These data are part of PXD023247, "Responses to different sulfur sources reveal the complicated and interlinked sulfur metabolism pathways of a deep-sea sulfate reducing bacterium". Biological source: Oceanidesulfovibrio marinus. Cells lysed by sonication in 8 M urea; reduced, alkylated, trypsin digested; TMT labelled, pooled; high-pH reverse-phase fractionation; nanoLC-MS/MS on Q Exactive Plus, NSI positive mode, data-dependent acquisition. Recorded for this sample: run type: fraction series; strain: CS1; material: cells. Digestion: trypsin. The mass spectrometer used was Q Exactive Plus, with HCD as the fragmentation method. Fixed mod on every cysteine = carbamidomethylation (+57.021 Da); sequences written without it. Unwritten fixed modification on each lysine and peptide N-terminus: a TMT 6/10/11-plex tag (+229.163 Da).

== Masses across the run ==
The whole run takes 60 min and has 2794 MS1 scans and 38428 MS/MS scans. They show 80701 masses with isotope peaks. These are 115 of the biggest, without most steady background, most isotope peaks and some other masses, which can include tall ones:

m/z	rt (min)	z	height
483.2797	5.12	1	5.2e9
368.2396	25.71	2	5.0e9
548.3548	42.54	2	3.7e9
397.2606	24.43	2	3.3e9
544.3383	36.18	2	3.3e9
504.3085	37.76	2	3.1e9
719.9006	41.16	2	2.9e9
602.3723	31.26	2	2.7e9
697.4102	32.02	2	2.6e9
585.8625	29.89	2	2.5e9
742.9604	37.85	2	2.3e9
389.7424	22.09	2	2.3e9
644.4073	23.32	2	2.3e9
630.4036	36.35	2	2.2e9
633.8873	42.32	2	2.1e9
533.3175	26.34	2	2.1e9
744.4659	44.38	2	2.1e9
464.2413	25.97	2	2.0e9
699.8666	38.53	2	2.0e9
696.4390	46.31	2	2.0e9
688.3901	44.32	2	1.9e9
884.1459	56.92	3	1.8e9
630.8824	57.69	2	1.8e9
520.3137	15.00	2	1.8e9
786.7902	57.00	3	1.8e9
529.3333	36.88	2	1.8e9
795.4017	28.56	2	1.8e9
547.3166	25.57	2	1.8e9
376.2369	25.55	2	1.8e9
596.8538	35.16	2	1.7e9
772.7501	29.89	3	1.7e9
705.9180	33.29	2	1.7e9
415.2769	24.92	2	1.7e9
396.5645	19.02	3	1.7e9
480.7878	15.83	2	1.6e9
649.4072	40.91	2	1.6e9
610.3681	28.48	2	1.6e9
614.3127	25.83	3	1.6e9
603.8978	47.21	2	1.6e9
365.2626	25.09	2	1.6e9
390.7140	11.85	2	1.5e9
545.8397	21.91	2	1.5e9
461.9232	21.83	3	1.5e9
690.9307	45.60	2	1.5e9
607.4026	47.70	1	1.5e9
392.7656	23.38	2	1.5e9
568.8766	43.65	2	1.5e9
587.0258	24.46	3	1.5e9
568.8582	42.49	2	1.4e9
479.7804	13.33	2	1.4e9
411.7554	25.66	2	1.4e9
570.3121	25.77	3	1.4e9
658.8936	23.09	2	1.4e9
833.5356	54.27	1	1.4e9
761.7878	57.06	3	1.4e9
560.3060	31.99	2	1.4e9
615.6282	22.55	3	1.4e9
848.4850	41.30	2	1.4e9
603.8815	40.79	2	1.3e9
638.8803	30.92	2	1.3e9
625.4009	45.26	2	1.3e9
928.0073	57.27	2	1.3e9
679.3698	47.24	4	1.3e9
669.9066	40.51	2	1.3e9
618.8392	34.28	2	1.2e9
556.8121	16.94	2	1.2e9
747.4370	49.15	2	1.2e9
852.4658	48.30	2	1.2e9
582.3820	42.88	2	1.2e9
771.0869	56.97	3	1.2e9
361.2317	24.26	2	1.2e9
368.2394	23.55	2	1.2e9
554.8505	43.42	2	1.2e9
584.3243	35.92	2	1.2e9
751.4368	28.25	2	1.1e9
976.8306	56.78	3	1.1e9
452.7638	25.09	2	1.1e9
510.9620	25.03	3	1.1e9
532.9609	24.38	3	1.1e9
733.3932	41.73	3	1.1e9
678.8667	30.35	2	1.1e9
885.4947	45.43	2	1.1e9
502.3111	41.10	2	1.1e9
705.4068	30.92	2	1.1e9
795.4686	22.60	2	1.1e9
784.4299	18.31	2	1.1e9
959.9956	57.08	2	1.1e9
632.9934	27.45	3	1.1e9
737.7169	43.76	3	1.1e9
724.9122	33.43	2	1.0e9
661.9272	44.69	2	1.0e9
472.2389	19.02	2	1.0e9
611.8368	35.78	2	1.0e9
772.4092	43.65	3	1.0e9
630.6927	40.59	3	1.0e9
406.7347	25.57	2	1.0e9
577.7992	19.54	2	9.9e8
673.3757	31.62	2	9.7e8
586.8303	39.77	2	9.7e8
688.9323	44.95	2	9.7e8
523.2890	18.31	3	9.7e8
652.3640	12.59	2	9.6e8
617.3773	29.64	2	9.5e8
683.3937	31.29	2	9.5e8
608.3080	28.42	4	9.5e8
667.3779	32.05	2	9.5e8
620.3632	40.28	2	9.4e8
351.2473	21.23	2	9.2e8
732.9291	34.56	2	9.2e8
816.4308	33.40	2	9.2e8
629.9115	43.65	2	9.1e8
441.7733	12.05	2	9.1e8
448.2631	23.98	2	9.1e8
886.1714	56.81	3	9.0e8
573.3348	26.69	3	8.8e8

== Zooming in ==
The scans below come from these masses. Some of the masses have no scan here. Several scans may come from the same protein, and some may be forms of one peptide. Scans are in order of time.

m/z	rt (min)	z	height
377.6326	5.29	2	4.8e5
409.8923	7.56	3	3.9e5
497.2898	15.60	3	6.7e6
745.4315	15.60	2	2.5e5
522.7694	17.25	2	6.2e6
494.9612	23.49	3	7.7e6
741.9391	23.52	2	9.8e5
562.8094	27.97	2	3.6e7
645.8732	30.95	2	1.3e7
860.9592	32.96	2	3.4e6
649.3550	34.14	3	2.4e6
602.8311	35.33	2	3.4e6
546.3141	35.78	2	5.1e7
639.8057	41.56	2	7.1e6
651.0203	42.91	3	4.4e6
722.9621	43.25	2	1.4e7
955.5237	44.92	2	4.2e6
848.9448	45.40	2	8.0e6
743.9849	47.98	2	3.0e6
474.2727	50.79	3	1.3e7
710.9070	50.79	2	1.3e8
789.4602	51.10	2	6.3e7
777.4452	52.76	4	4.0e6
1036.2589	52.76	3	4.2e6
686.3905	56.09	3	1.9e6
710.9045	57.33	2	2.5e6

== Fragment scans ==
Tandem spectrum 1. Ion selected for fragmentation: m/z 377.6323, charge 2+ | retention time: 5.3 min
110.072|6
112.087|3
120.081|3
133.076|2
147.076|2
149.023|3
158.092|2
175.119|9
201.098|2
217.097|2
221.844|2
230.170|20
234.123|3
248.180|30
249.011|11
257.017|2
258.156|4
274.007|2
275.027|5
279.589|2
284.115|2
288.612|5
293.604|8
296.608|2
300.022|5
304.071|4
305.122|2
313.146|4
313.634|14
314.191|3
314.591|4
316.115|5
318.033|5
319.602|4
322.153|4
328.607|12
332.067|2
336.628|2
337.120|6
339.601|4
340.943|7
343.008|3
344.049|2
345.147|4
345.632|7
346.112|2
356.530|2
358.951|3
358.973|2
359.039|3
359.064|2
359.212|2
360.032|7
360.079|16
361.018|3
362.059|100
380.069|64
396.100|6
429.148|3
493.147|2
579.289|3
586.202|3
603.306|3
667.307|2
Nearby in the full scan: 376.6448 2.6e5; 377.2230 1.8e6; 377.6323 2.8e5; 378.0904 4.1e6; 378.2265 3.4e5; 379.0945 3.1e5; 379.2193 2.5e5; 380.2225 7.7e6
Annotation: nothing assigned
Best hit: unassigned

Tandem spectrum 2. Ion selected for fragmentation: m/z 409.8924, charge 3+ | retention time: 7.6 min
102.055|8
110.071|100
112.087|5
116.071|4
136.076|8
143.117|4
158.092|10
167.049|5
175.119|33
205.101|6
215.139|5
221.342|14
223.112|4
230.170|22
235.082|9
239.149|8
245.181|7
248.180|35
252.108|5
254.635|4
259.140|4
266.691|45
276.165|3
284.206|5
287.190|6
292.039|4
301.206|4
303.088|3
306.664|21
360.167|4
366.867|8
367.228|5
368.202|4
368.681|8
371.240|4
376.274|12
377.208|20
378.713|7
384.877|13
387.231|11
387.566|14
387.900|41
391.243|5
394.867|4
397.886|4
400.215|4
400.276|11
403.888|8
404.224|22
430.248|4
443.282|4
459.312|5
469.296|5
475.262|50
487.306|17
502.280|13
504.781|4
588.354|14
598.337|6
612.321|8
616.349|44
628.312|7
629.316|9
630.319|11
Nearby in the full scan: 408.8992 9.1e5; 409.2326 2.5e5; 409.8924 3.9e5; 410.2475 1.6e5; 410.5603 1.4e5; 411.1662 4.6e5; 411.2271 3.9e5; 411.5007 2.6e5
Annotation: 102.055 Imm-E; 110.071 Imm-H; 112.087 Imm-R-NH3; 158.092 y1-NH3; 175.119 y1; 230.170 whole tag; 259.140 y2-NH3; 276.165 y2; 287.190 b1; 306.664 y5^2; 368.202 b5-H2O^2; 377.208 b5^2; 400.276 b2; 403.888 prec-H2O^3; 404.224 y3; 459.312 a3; 469.296 b3-H2O; 475.262 y4; 487.306 b3; 588.354 a4; 598.337 b4-H2O; 612.321 y5; 616.349 b4
Best hit: GLSEHAQTR, secure

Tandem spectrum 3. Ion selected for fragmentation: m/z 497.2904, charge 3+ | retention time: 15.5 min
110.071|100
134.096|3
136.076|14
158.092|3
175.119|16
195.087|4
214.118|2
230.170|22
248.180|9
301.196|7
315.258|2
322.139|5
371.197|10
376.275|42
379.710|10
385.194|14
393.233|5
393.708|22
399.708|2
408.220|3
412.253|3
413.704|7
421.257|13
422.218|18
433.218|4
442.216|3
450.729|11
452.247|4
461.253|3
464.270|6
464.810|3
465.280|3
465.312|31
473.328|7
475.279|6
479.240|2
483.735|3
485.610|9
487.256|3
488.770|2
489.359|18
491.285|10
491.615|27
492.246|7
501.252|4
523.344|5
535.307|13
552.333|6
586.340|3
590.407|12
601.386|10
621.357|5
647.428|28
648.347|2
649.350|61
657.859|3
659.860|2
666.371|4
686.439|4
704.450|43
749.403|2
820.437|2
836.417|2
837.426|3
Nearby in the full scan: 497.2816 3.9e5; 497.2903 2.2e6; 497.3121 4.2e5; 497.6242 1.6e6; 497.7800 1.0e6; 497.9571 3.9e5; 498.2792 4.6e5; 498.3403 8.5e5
Annotation: 110.071 Imm-H; 136.076 Imm-Y; 195.087 internal-HG; 230.170 whole tag; 376.275 y1; 385.194 b5-NH3^2; 393.233 b1; 393.708 b5^2; 412.253 y6-H2O^2; 413.704 b6-NH3^2; 421.257 y6^2; 422.218 b6^2; 442.216 b7-NH3^2; 450.729 b7^2; 464.270 b2; 489.359 y2; 491.285 prec-H2O^3; 491.615 prec-NH3^3; 492.246 b8-H2O^2; 501.252 b8^2; 535.307 b3; 590.407 y3; 621.357 a4; 647.428 y4; 649.350 b4; 686.439 y5-H2O; 704.450 y5
Best hit: YAANHGGTLK, secure

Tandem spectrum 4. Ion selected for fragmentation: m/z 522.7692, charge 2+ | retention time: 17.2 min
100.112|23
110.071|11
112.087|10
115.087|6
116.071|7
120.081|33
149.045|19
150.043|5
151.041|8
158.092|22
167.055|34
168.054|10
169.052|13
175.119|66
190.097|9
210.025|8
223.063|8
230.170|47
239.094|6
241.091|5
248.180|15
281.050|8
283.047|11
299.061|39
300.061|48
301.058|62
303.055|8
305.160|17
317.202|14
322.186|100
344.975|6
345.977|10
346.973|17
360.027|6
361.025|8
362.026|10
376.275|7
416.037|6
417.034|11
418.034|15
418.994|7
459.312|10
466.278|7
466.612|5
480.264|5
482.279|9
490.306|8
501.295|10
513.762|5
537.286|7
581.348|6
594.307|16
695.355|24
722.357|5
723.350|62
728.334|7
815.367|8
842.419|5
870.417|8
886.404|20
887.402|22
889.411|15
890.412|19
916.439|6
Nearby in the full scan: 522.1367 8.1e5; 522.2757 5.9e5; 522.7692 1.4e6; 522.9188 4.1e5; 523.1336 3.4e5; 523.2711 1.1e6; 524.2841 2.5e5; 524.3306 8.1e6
Annotation: 112.087 Imm-R-NH3; 120.081 Imm-F; 158.092 y1-NH3; 175.119 y1; 230.170 whole tag; 305.160 y2-NH3; 317.202 b1; 322.186 y2; 480.264 b2; 513.762 prec-H2O^2; 537.286 b3; 594.307 b4; 695.355 a5; 723.350 b5; 728.334 y6; 842.419 a6; 870.417 b6
Best hit: SYGGEFR, secure

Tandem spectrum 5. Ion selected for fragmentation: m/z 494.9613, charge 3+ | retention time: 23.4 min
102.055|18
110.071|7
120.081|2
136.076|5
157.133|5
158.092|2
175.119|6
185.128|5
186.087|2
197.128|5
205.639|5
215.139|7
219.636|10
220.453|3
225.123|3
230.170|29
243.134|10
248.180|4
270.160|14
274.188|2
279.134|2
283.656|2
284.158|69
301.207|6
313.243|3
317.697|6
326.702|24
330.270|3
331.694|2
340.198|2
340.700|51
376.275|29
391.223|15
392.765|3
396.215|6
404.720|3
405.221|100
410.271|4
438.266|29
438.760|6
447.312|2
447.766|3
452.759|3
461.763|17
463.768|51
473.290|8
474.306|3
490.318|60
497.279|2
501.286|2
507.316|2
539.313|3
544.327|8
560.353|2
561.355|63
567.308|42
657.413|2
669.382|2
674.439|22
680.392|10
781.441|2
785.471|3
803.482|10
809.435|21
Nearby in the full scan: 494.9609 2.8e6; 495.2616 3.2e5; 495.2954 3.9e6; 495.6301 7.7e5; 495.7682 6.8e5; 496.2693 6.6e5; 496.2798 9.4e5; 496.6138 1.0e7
Annotation: 102.055 Imm-E; 110.071 Imm-H; 157.133 internal-LA-CO; 158.092 internal-AN-CO; 185.128 internal-LA; 186.087 internal-AN; 215.139 internal-EL-CO; 219.636 b2^2; 225.123 internal-EL-H2O; 230.170 whole tag; 243.134 internal-EL; 284.158 b3^2; 301.207 b1; 331.694 b4-H2O^2; 340.700 b4^2; 376.275 y1; 396.215 b5-H2O^2; 405.221 b5^2; 410.271 a2; 438.266 b2; 452.759 b6-H2O^2; 461.763 b6^2; 473.290 y2-NH3; 490.318 y2; 497.279 b7^2; 539.313 a3; 544.327 y3-NH3; 561.355 y3; 567.308 b3; 657.413 y4-NH3; 674.439 y4; 680.392 b4; 781.441 a5; 785.471 y5-H2O; 803.482 y5; 809.435 b5
Best hit: AHELELANK, secure

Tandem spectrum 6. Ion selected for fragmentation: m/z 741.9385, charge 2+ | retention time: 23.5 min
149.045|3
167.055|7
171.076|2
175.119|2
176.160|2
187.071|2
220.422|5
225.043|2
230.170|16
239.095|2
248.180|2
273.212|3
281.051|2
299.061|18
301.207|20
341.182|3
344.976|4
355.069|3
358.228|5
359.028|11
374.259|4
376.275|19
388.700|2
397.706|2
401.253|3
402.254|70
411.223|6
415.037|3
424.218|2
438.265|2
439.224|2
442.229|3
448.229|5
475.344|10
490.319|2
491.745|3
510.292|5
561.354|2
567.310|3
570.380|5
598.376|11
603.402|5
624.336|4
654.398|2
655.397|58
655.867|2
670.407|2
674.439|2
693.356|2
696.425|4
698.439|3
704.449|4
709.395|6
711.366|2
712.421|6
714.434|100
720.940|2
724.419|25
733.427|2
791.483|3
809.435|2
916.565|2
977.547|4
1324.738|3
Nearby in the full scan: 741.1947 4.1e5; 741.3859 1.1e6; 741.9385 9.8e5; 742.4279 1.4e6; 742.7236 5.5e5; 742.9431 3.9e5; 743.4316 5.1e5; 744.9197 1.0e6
Same neutral mass as scan 5, at another charge and at about the same time. Recurring here: that scan's b1, b2, b3, b5, y1, y2, y3 and y4.
Annotation: 230.170 whole tag; 273.212 a1; 301.207 b1; 376.275 y1; 438.265 b2; 490.319 y2; 561.354 y3; 567.310 b3; 674.439 y4; 733.427 prec-NH3^2; 809.435 b5; 916.565 y6
Best hit: AHELELANK, probable

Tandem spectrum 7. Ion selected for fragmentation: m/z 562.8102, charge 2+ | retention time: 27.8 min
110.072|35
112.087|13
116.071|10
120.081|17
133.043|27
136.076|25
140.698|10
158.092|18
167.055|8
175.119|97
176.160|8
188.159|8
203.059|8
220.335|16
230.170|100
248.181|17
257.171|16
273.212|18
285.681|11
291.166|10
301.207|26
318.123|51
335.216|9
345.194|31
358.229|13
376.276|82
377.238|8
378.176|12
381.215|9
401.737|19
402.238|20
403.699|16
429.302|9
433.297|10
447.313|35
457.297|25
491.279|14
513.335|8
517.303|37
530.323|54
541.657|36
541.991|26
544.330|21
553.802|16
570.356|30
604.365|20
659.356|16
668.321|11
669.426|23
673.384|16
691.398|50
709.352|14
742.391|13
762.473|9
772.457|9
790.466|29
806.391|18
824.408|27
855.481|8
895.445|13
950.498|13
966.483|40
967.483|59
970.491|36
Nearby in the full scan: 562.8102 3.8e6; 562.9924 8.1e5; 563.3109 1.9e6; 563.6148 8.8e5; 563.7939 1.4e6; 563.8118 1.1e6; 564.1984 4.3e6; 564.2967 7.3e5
Annotation: 112.087 Imm-R-NH3; 120.081 Imm-F; 133.043 Imm-C(cam); 158.092 y1-NH3; 175.119 y1; 230.170 whole tag; 273.212 a1; 301.207 b1; 318.123 y2-NH3; 358.229 b2; 403.699 y7-H2O^2; 429.302 a3; 457.297 b3; 553.802 prec-H2O^2; 604.365 b4; 668.321 y5; 673.384 b5-H2O; 691.398 b5; 762.473 a6; 772.457 b6-H2O; 790.466 b6; 806.391 y7-H2O; 824.408 y7; 950.498 b7
Best hit: AGVFSVCR, secure

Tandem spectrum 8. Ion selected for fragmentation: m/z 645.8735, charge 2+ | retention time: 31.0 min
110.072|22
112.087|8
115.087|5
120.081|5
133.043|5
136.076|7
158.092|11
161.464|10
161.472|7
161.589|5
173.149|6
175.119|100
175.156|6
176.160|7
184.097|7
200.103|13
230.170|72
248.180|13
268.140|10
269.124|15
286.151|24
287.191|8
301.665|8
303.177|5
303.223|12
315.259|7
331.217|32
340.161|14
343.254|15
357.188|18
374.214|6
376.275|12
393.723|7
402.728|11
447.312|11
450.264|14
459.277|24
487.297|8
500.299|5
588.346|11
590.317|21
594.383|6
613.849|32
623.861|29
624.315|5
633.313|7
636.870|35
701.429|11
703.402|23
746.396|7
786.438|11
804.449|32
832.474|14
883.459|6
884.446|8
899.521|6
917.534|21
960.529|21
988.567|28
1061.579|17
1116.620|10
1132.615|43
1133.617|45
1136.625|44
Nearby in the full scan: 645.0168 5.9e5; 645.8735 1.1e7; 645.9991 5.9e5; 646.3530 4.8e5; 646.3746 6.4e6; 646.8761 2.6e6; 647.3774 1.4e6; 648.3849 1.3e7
Annotation: 112.087 Imm-R-NH3; 158.092 y1-NH3; 175.119 y1; 200.103 internal-AQ; 230.170 whole tag; 286.151 y2-NH3; 303.177 y2; 303.223 a1; 331.217 b1; 357.188 y3-NH3; 374.214 y3; 459.277 b2; 487.297 y4; 588.346 y5; 590.317 b3; 636.870 prec-H2O^2; 701.429 y6; 703.402 b4; 786.438 b5-H2O; 804.449 b5; 832.474 y7; 899.521 b6-H2O; 917.534 b6; 960.529 y8; 988.567 b7; 1116.620 b8
Best hit: TQMLTLAQR, secure

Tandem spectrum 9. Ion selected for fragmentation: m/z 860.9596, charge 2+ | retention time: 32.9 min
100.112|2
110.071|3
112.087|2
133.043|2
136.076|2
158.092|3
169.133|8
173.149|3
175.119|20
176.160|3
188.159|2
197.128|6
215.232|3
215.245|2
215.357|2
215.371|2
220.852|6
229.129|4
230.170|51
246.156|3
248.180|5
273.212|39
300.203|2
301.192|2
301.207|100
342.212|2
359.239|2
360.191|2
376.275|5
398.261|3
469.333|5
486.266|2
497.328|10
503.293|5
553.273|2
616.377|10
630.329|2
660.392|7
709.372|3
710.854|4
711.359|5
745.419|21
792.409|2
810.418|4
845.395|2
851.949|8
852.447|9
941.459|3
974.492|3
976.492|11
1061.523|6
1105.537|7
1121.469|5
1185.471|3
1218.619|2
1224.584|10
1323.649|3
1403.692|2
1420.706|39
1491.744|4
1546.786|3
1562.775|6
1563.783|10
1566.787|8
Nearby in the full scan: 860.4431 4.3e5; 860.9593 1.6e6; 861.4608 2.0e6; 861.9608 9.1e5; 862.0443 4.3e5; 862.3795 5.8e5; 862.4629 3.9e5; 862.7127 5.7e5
Annotation: 112.087 Imm-R-NH3; 136.076 Imm-Y; 158.092 y1-NH3; 169.133 internal-PV-CO; 175.119 y1; 197.128 internal-PV; 229.129 y2-NH3; 230.170 whole tag; 246.156 y2; 273.212 a1; 301.207 b1; 342.212 y3-NH3; 359.239 y3; 360.191 internal-PVY; 398.261 b2; 469.333 a3; 486.266 y5-NH3; 497.328 b3; 503.293 y5; 616.377 y6; 660.392 b4; 710.854 y13^2; 711.359 y13^2 iso1; 745.419 y7; 851.949 prec-H2O^2; 852.447 prec-NH3^2; 974.492 y9; 976.492 b7; 1061.523 y10; 1105.537 b8; 1218.619 b9; 1224.584 y11; 1323.649 y12; 1420.706 y13; 1546.786 b13
Best hit: APVYSNDEIGSLAR, secure

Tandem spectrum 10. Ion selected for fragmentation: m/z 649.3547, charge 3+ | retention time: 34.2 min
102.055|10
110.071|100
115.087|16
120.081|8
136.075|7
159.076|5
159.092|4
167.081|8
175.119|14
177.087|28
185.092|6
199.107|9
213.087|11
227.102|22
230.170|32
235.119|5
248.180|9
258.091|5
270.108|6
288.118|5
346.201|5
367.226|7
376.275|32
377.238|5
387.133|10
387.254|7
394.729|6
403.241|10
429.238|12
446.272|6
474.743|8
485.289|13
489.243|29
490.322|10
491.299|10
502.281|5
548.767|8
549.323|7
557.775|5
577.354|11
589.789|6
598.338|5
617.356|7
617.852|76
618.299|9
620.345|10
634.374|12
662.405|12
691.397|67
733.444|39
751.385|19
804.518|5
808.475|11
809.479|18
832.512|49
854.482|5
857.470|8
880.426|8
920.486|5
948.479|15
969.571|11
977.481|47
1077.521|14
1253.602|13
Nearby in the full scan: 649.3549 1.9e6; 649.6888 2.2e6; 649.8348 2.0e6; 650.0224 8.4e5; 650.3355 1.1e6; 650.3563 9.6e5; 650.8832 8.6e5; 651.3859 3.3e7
Annotation: 102.055 Imm-E; 110.071 Imm-H; 136.075 Imm-Y; 199.107 internal-PE-CO; 227.102 internal-PE; 230.170 whole tag; 235.119 internal-HP; 376.275 y1; 485.289 b7^2; 489.243 y6^2; 491.299 y2; 548.767 y7-H2O^2; 549.323 b3; 557.775 y7^2; 598.338 b9^2; 620.345 y3; 662.405 b4; 733.444 b5; 751.385 y4; 804.518 a6; 832.512 b6; 880.426 y5; 969.571 b7; 977.481 y6
Best hit: VGYIAVHPEMEDK, secure

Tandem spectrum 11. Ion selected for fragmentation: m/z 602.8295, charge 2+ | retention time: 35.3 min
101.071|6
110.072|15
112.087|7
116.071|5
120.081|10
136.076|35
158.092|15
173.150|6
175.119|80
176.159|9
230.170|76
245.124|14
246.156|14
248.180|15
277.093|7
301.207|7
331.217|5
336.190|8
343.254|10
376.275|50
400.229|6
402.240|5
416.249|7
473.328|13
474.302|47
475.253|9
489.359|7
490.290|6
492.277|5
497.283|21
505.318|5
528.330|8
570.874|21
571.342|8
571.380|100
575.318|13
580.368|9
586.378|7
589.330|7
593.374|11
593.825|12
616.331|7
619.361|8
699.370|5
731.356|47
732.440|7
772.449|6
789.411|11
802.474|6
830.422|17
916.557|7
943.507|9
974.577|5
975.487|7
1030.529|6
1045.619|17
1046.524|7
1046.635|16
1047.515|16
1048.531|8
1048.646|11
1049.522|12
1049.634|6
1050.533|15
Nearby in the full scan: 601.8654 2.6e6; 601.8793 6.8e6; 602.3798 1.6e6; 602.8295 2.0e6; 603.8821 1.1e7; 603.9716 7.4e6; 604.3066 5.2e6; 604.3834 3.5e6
Annotation: 112.087 Imm-R-NH3; 158.092 y1-NH3; 175.119 y1; 230.170 whole tag; 245.124 y2-NH3; 416.249 b1; 474.302 y4; 589.330 y5; 593.825 prec-H2O^2; 616.331 b3; 731.356 b4; 789.411 y7; 830.422 b5; 943.507 b6
Best hit: WAEDVLSR, secure

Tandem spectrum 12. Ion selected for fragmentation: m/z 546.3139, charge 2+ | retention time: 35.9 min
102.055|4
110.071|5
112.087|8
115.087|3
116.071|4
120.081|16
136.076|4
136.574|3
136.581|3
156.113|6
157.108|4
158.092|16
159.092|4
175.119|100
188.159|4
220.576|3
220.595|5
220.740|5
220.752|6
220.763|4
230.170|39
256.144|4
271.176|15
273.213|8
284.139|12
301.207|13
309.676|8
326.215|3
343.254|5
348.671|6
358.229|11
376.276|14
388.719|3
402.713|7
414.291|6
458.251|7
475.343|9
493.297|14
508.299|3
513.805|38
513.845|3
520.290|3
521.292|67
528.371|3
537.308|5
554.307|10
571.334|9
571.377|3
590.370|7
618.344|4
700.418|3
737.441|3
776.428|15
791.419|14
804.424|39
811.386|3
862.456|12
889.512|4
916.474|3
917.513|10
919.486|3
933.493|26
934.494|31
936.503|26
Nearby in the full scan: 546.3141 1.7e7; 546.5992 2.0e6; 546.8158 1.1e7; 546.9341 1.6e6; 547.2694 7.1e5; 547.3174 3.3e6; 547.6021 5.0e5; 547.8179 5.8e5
Annotation: 112.087 Imm-R-NH3; 136.076 Imm-Y; 157.108 y1-H2O; 158.092 y1-NH3; 159.092 Imm-W; 175.119 y1; 230.170 whole tag; 256.144 internal-PW-CO; 271.176 y2-NH3; 273.213 a1; 284.139 internal-PW; 301.207 b1; 358.229 b2; 493.297 a3; 521.292 b3; 537.308 prec-H2O^2; 554.307 y4-NH3; 571.334 y4; 618.344 b4; 776.428 a5; 791.419 y6; 804.424 b5; 889.512 a6; 917.513 b6
Best hit: AGYPWLR, secure

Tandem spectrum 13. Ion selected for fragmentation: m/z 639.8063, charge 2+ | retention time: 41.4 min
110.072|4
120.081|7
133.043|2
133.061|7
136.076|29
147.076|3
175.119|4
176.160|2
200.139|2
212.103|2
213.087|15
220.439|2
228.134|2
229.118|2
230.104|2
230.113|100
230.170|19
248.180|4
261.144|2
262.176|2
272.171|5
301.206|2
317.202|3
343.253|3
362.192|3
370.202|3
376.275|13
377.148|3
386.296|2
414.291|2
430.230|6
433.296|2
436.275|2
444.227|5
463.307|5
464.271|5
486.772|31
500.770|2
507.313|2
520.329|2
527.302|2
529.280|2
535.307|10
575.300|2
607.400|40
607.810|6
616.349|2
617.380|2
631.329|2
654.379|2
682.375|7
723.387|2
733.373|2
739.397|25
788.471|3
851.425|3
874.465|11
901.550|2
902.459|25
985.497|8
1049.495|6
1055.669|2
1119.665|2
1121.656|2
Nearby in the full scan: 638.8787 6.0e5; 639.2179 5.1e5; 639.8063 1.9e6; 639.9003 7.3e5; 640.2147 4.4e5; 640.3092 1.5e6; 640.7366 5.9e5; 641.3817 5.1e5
Annotation: 120.081 Imm-F; 133.061 y1; 136.076 Imm-Y; 212.103 y2-H2O; 213.087 y2-NH3; 230.113 y2; 230.170 whole tag; 317.202 b1; 377.148 y3; 436.275 a2; 464.271 b2; 507.313 a3; 535.307 b3; 654.379 a4; 682.375 b4; 739.397 b5; 874.465 a6; 902.459 b6; 985.497 b7-CH4SO; 1049.495 b7
Best hit: SFAFGYM[Oxidation]PN, secure

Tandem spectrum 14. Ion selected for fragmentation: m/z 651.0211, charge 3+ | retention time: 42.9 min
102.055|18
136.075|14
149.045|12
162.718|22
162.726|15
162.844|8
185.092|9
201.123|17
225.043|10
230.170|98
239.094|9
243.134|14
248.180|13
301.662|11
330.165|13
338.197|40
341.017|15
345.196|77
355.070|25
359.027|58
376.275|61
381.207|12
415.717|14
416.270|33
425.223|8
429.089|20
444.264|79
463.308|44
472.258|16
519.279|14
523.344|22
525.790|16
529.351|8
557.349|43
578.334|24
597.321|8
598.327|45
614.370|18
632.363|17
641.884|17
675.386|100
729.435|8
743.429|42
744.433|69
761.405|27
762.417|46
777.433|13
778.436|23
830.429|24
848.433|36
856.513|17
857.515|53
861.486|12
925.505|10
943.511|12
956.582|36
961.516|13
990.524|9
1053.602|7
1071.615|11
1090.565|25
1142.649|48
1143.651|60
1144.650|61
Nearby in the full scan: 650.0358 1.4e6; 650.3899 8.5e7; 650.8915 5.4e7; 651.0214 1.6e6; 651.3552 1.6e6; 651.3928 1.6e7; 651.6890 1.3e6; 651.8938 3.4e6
Annotation: 102.055 Imm-E; 230.170 whole tag; 330.165 internal-SLE; 338.197 y4^2; 376.275 y1; 463.308 y2; 519.279 b3; 578.334 y3; 632.363 b4; 675.386 y4; 761.405 b5; 762.417 y5; 830.429 b6-H2O; 848.433 b6; 861.486 y6; 943.511 b7-H2O; 961.516 b7; 990.524 y7; 1090.565 b8
Best hit: MASLESLEVSPDSK, secure

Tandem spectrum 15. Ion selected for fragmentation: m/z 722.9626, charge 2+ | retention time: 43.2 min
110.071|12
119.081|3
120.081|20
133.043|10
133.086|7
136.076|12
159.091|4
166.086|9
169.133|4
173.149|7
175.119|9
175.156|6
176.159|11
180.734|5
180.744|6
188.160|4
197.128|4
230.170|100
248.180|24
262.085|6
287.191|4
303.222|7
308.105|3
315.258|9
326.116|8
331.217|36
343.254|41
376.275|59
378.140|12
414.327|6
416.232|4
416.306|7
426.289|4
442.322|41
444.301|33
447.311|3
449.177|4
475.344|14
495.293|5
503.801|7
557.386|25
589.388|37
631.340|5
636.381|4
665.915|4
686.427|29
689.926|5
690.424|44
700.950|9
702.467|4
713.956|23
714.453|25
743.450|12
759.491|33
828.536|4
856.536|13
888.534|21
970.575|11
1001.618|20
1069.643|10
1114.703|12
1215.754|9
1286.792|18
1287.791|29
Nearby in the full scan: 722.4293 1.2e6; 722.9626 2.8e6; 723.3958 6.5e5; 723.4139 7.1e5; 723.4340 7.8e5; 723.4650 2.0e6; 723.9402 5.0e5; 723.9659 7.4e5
Annotation: 230.170 whole tag; 303.222 a1; 331.217 b1; 376.275 y1; 416.306 a2; 426.289 b2-H2O; 444.301 b2; 475.344 y2; 557.386 b3; 589.388 y3; 686.427 b4; 702.467 y4; 713.956 prec-H2O^2; 714.453 prec-NH3^2; 743.450 b5; 759.491 y5; 828.536 a6; 856.536 b6; 888.534 y6; 970.575 b7; 1001.618 y7; 1069.643 b8; 1114.703 y8
Best hit: TILEGINVK, secure

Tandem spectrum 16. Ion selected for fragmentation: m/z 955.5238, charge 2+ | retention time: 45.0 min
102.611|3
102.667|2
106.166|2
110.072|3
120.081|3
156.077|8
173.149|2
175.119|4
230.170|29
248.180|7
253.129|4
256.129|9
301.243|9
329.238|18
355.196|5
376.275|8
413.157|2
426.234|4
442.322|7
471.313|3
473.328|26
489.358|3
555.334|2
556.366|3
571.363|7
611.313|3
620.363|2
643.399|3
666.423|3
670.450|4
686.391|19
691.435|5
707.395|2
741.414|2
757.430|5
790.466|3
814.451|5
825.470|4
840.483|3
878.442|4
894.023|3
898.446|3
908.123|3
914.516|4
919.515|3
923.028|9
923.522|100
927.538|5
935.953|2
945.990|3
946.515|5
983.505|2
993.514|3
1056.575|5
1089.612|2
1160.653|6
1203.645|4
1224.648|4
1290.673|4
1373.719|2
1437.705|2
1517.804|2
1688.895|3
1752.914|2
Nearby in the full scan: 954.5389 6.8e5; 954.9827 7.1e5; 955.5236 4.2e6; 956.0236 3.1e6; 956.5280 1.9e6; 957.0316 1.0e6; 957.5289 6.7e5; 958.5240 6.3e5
Annotation: 120.081 Imm-F; 230.170 whole tag; 301.243 a1; 329.238 b1; 376.275 y1; 442.322 b2; 473.328 y2; 556.366 y3-CH4SO; 571.363 b3; 620.363 y3; 643.399 y4-CH4SO; 686.391 b4; 707.395 y4; 757.430 b5; 790.466 y5-CH4SO; 814.451 b6; 923.522 prec-CH4SO^2; 927.538 b7; 946.515 prec-H2O^2; 983.505 y6; 1056.575 b8; 1089.612 y8-CH4SO; 1160.653 y9-CH4SO; 1203.645 b9; 1224.648 y9; 1290.673 b10; 1373.719 b11-CH4SO; 1437.705 b11; 1517.804 y12-CH4SO
Best hit: VLEDAGIEFSM[Oxidation]PK, secure

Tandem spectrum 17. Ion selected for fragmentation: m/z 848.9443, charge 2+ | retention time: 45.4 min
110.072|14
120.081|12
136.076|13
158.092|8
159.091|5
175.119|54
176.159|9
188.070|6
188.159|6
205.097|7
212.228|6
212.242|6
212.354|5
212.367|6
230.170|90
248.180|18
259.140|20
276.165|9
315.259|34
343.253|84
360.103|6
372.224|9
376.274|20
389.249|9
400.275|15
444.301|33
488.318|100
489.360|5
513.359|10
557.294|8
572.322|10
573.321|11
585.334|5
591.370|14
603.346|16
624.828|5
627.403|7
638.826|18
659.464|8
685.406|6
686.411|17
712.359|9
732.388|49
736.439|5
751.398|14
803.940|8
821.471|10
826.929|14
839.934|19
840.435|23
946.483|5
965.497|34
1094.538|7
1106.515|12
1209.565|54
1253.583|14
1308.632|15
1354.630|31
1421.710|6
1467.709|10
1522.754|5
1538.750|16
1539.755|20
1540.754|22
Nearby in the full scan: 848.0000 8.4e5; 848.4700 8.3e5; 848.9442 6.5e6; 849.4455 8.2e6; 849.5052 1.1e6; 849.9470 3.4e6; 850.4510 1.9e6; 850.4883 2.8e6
Annotation: 120.081 Imm-F; 158.092 y1-NH3; 175.119 y1; 230.170 whole tag; 259.140 y2-NH3; 276.165 y2; 315.259 a1; 343.253 b1; 360.103 internal-DED; 372.224 y3-NH3; 389.249 y3; 444.301 b2; 488.318 y4; 585.334 y5-H2O; 591.370 b3; 603.346 y5; 732.388 y6; 751.398 b4; 839.934 prec-H2O^2; 840.435 prec-NH3^2; 946.483 y8; 965.497 b6; 1094.538 b7; 1106.515 y9; 1209.565 b8; 1253.583 y10; 1308.632 b9; 1354.630 y11; 1421.710 b10; 1522.754 b11
Best hit: LTFCVDEDVITR, secure

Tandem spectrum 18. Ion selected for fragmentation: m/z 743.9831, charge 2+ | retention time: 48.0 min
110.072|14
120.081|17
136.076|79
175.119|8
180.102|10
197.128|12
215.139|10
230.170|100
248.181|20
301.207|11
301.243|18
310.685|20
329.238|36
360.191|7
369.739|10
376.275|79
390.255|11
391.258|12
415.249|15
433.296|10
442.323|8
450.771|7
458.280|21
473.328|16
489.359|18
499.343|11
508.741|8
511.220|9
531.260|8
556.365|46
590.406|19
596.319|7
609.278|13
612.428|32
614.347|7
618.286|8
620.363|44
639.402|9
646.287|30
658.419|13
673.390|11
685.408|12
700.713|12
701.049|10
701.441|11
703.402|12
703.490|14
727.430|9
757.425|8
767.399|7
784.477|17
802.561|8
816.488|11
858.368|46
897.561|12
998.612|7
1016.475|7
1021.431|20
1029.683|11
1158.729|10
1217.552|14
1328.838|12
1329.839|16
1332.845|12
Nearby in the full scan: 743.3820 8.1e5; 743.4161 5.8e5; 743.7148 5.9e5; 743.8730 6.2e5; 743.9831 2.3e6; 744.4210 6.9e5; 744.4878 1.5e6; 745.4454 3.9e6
Annotation: 230.170 whole tag; 301.243 a1; 329.238 b1; 376.275 y1; 458.280 b2; 489.359 y2; 590.406 y3; 685.408 b5; 703.490 y4; 784.477 b6; 802.561 y5; 897.561 b7; 998.612 b8; 1029.683 y8; 1158.729 y9
Best hit: VEGGLVITLK, secure

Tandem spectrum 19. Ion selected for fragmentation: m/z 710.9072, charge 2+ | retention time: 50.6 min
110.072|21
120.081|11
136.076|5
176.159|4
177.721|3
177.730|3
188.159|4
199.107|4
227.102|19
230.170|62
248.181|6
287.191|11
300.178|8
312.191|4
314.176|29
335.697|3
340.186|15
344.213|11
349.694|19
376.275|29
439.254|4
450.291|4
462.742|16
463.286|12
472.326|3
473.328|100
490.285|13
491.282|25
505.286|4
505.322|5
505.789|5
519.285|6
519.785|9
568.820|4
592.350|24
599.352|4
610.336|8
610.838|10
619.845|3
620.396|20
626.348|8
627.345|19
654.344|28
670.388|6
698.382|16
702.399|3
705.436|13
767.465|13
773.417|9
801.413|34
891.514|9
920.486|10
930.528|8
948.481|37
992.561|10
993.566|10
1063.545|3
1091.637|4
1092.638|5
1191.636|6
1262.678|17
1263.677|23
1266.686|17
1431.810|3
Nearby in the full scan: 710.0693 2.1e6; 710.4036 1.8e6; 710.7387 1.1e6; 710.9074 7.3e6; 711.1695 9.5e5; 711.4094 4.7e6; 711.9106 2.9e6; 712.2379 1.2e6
Annotation: 120.081 Imm-F; 136.076 Imm-Y; 230.170 whole tag; 287.191 b1; 344.213 b2; 376.275 y1; 463.286 a3; 473.328 y2; 491.282 b3; 620.396 y3; 626.348 a4; 654.344 b4; 767.465 y4; 773.417 a5; 801.413 b5; 920.486 a6; 930.528 y5; 948.481 b6
Best hit: GGFYFFPK, secure

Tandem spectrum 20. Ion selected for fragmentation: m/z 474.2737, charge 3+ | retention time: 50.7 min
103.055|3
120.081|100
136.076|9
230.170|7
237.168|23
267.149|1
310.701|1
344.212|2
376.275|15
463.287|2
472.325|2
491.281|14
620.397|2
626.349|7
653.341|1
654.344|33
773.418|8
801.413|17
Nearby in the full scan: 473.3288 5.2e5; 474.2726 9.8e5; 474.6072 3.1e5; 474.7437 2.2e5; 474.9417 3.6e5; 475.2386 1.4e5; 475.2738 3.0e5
The same neutral mass as scan 19, in a different charge state and at about the same time. Recurring here: scan 19's b2, b3, b4, b5, y1 and y3.
Annotation: 120.081 Imm-F; 136.076 Imm-Y; 230.170 whole tag; 237.168 y2^2; 310.701 y3^2; 344.212 b2; 376.275 y1; 463.287 a3; 491.281 b3; 620.397 y3; 626.349 a4; 654.344 b4; 773.418 a5; 801.413 b5
Best hit: GGFYFFPK, secure

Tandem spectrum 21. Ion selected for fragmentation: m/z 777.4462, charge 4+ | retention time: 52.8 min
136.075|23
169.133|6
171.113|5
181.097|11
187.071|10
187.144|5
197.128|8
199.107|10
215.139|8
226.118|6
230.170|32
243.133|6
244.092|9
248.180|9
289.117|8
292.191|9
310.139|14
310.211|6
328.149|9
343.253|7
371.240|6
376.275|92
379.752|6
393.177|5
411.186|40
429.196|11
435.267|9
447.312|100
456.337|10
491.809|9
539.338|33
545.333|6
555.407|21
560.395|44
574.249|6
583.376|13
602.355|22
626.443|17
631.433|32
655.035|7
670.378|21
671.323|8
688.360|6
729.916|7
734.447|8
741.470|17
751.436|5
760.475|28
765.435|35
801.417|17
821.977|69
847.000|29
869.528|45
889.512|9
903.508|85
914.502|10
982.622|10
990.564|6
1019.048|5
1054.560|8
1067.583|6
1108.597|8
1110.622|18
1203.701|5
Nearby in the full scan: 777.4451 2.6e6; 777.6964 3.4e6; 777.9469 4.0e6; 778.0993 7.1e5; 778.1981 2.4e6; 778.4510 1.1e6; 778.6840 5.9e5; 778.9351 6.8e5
Annotation: 136.075 Imm-Y; 171.113 internal-PT-CO; 181.097 internal-PT-H2O; 187.144 internal-TL-CO; 197.128 internal-TL-H2O; 199.107 internal-PT; 215.139 internal-TL; 230.170 whole tag; 243.133 internal-LE; 310.139 internal-PTE-H2O; 328.149 internal-PTE; 343.253 b1; 376.275 y1; 429.196 internal-PTET; 447.312 y2; 545.333 b8^2; 555.407 b3; 560.395 y3; 602.355 b9^2; 631.433 y4; 671.323 internal-PTETLE; 729.916 b12^2; 760.475 y5; 765.435 b13^2; 821.977 b14^2; 903.508 b15^2; 1108.597 b19-H2O^2; 1203.701 b9
Best hit: IVLVNSPHNPTGAIYPTETLEALAK, secure

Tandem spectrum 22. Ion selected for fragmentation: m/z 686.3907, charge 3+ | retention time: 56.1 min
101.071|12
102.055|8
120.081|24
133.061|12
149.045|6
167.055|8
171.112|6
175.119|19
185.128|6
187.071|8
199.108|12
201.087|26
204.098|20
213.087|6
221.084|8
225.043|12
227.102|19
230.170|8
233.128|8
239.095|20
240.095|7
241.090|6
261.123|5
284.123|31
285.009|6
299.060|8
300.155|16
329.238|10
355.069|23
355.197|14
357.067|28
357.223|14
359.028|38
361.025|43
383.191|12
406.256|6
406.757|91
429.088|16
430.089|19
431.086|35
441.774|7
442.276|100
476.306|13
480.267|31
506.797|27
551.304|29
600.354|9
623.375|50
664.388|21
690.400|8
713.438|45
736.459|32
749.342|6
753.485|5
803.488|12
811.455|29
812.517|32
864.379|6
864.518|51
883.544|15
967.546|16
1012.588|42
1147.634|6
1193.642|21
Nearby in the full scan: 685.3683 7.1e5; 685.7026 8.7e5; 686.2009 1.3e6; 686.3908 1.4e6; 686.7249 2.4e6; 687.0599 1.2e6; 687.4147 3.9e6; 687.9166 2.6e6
Annotation: 101.071 Imm-Q; 102.055 Imm-E; 120.081 Imm-F; 175.119 y1; 230.170 whole tag; 284.123 internal-PEG; 329.238 b1; 383.191 internal-PEGV; 476.306 b2; 480.267 y4; 551.304 y5; 623.375 b3; 664.388 y6; 736.459 b4; 811.455 y7; 864.518 b5; 967.546 y9; 1147.634 b8; 1193.642 y11
Best hit: VFFLQPEGVFLAPAHR, secure

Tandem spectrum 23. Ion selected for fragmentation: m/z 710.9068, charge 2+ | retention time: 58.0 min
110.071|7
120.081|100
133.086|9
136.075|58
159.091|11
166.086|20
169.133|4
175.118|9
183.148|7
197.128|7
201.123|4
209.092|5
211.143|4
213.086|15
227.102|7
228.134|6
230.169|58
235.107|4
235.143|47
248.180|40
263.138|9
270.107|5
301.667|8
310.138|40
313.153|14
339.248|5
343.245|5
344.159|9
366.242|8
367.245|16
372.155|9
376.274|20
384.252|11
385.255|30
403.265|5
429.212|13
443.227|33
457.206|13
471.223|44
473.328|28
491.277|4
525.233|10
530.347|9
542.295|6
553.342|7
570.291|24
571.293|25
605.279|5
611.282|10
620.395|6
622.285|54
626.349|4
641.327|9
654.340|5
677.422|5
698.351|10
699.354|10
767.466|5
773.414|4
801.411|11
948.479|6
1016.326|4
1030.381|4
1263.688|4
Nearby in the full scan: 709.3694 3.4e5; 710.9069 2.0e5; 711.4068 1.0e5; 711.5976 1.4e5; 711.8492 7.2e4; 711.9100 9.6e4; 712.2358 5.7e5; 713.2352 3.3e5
Same neutral mass as scan 20, at another charge, but 7 min later. Shared peaks include that scan's b3, b4, b5, y1 and y3.
Annotation: 120.081 Imm-F; 136.075 Imm-Y; 230.169 whole tag; 376.274 y1; 473.328 y2; 491.277 b3; 605.279 internal-FYFF; 620.395 y3; 626.349 a4; 654.340 b4; 767.466 y4; 773.414 a5; 801.411 b5; 948.479 b6
Best hit: GGFYFFPK, secure

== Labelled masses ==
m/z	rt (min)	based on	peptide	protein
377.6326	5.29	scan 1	not assigned	-
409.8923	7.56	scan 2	GLSEHAQTR	Monovalent cation/H+ antiporter subunit D family protein (A0A6P1ZJE5)
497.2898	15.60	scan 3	YAANHGGTLK	Aminotransferase (A0ABX6NFX2)
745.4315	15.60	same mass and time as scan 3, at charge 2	YAANHGGTLK	Aminotransferase (A0ABX6NFX2)
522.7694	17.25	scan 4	SYGGEFR	histidine kinase (A0ABX6NK24)
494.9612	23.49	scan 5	AHELELANK	histidine kinase (A0ABX6NK24)
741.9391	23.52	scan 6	AHELELANK	histidine kinase (A0ABX6NK24)
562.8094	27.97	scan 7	AGVFSVCR	Monovalent cation/H+ antiporter subunit D family protein (A0A6P1ZJE5)
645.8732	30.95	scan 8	TQMLTLAQR	Chromosomal replication initiator protein DnaA (A0ABX6NHH5)
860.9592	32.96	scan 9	APVYSNDEIGSLAR	histidine kinase (A0ABX6NK24)
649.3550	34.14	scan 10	VGYIAVHPEMEDK	Aminotransferase (A0ABX6NFX2)
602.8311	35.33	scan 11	WAEDVLSR	histidine kinase (A0ABX6NK24)
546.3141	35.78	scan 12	AGYPWLR	Aminotransferase (A0ABX6NFX2)
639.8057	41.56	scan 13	SFAFGYM[Oxidation]PN	Aminotransferase (A0ABX6NFX2)
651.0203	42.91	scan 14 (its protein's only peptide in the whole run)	MASLESLEVSPDSK	flgI (rests on one peptide)
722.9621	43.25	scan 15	TILEGINVK	Monovalent cation/H+ antiporter subunit D family protein (A0A6P1ZJE5)
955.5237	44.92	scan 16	VLEDAGIEFSM[Oxidation]PK	Aminotransferase (A0ABX6NFX2)
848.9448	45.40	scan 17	LTFCVDEDVITR	Aminotransferase (A0ABX6NFX2)
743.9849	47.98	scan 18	VEGGLVITLK	Chromosomal replication initiator protein DnaA (A0ABX6NHH5)
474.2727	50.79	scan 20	GGFYFFPK	Aminotransferase (A0ABX6NFX2)
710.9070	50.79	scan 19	GGFYFFPK	Aminotransferase (A0ABX6NFX2)
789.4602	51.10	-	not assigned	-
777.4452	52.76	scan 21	IVLVNSPHNPTGAIYPTETLEALAK	Aminotransferase (A0ABX6NFX2)
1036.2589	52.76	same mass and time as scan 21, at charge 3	IVLVNSPHNPTGAIYPTETLEALAK	Aminotransferase (A0ABX6NFX2)
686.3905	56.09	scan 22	VFFLQPEGVFLAPAHR	histidine kinase (A0ABX6NK24)
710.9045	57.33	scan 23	GGFYFFPK	Aminotransferase (A0ABX6NFX2)

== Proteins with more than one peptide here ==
- Scans 2, 7 and 15: 3 peptides of Monovalent cation/H+ antiporter subunit D family protein (DQK91_03450, A0A6P1ZJE5). These scans cover residues 68-76, 107-115 and 261-268 of its 493 residues.
- Scans 3, 10, 12, 13, 16, 17, 19, 20, 21 and 23: 8 peptides of Aminotransferase (E8L03_08315, A0ABX6NFX2). These scans cover residues 67-82, 139-148, 174-198, 256-268, 318-338 and 375-386 of its 397 residues.
- Scans 4, 5, 6, 9, 11 and 22: 5 peptides of histidine kinase (E8L03_19855, A0ABX6NK24). These scans cover residues 316-331, 381-394, 535-541, 707-714 and 734-742 of its 1016 residues.
- Scans 8 and 18: 2 peptides of Chromosomal replication initiator protein DnaA (E8L03_14455, A0ABX6NHH5). These scans cover residues 247-256 and 281-289 of its 426 residues.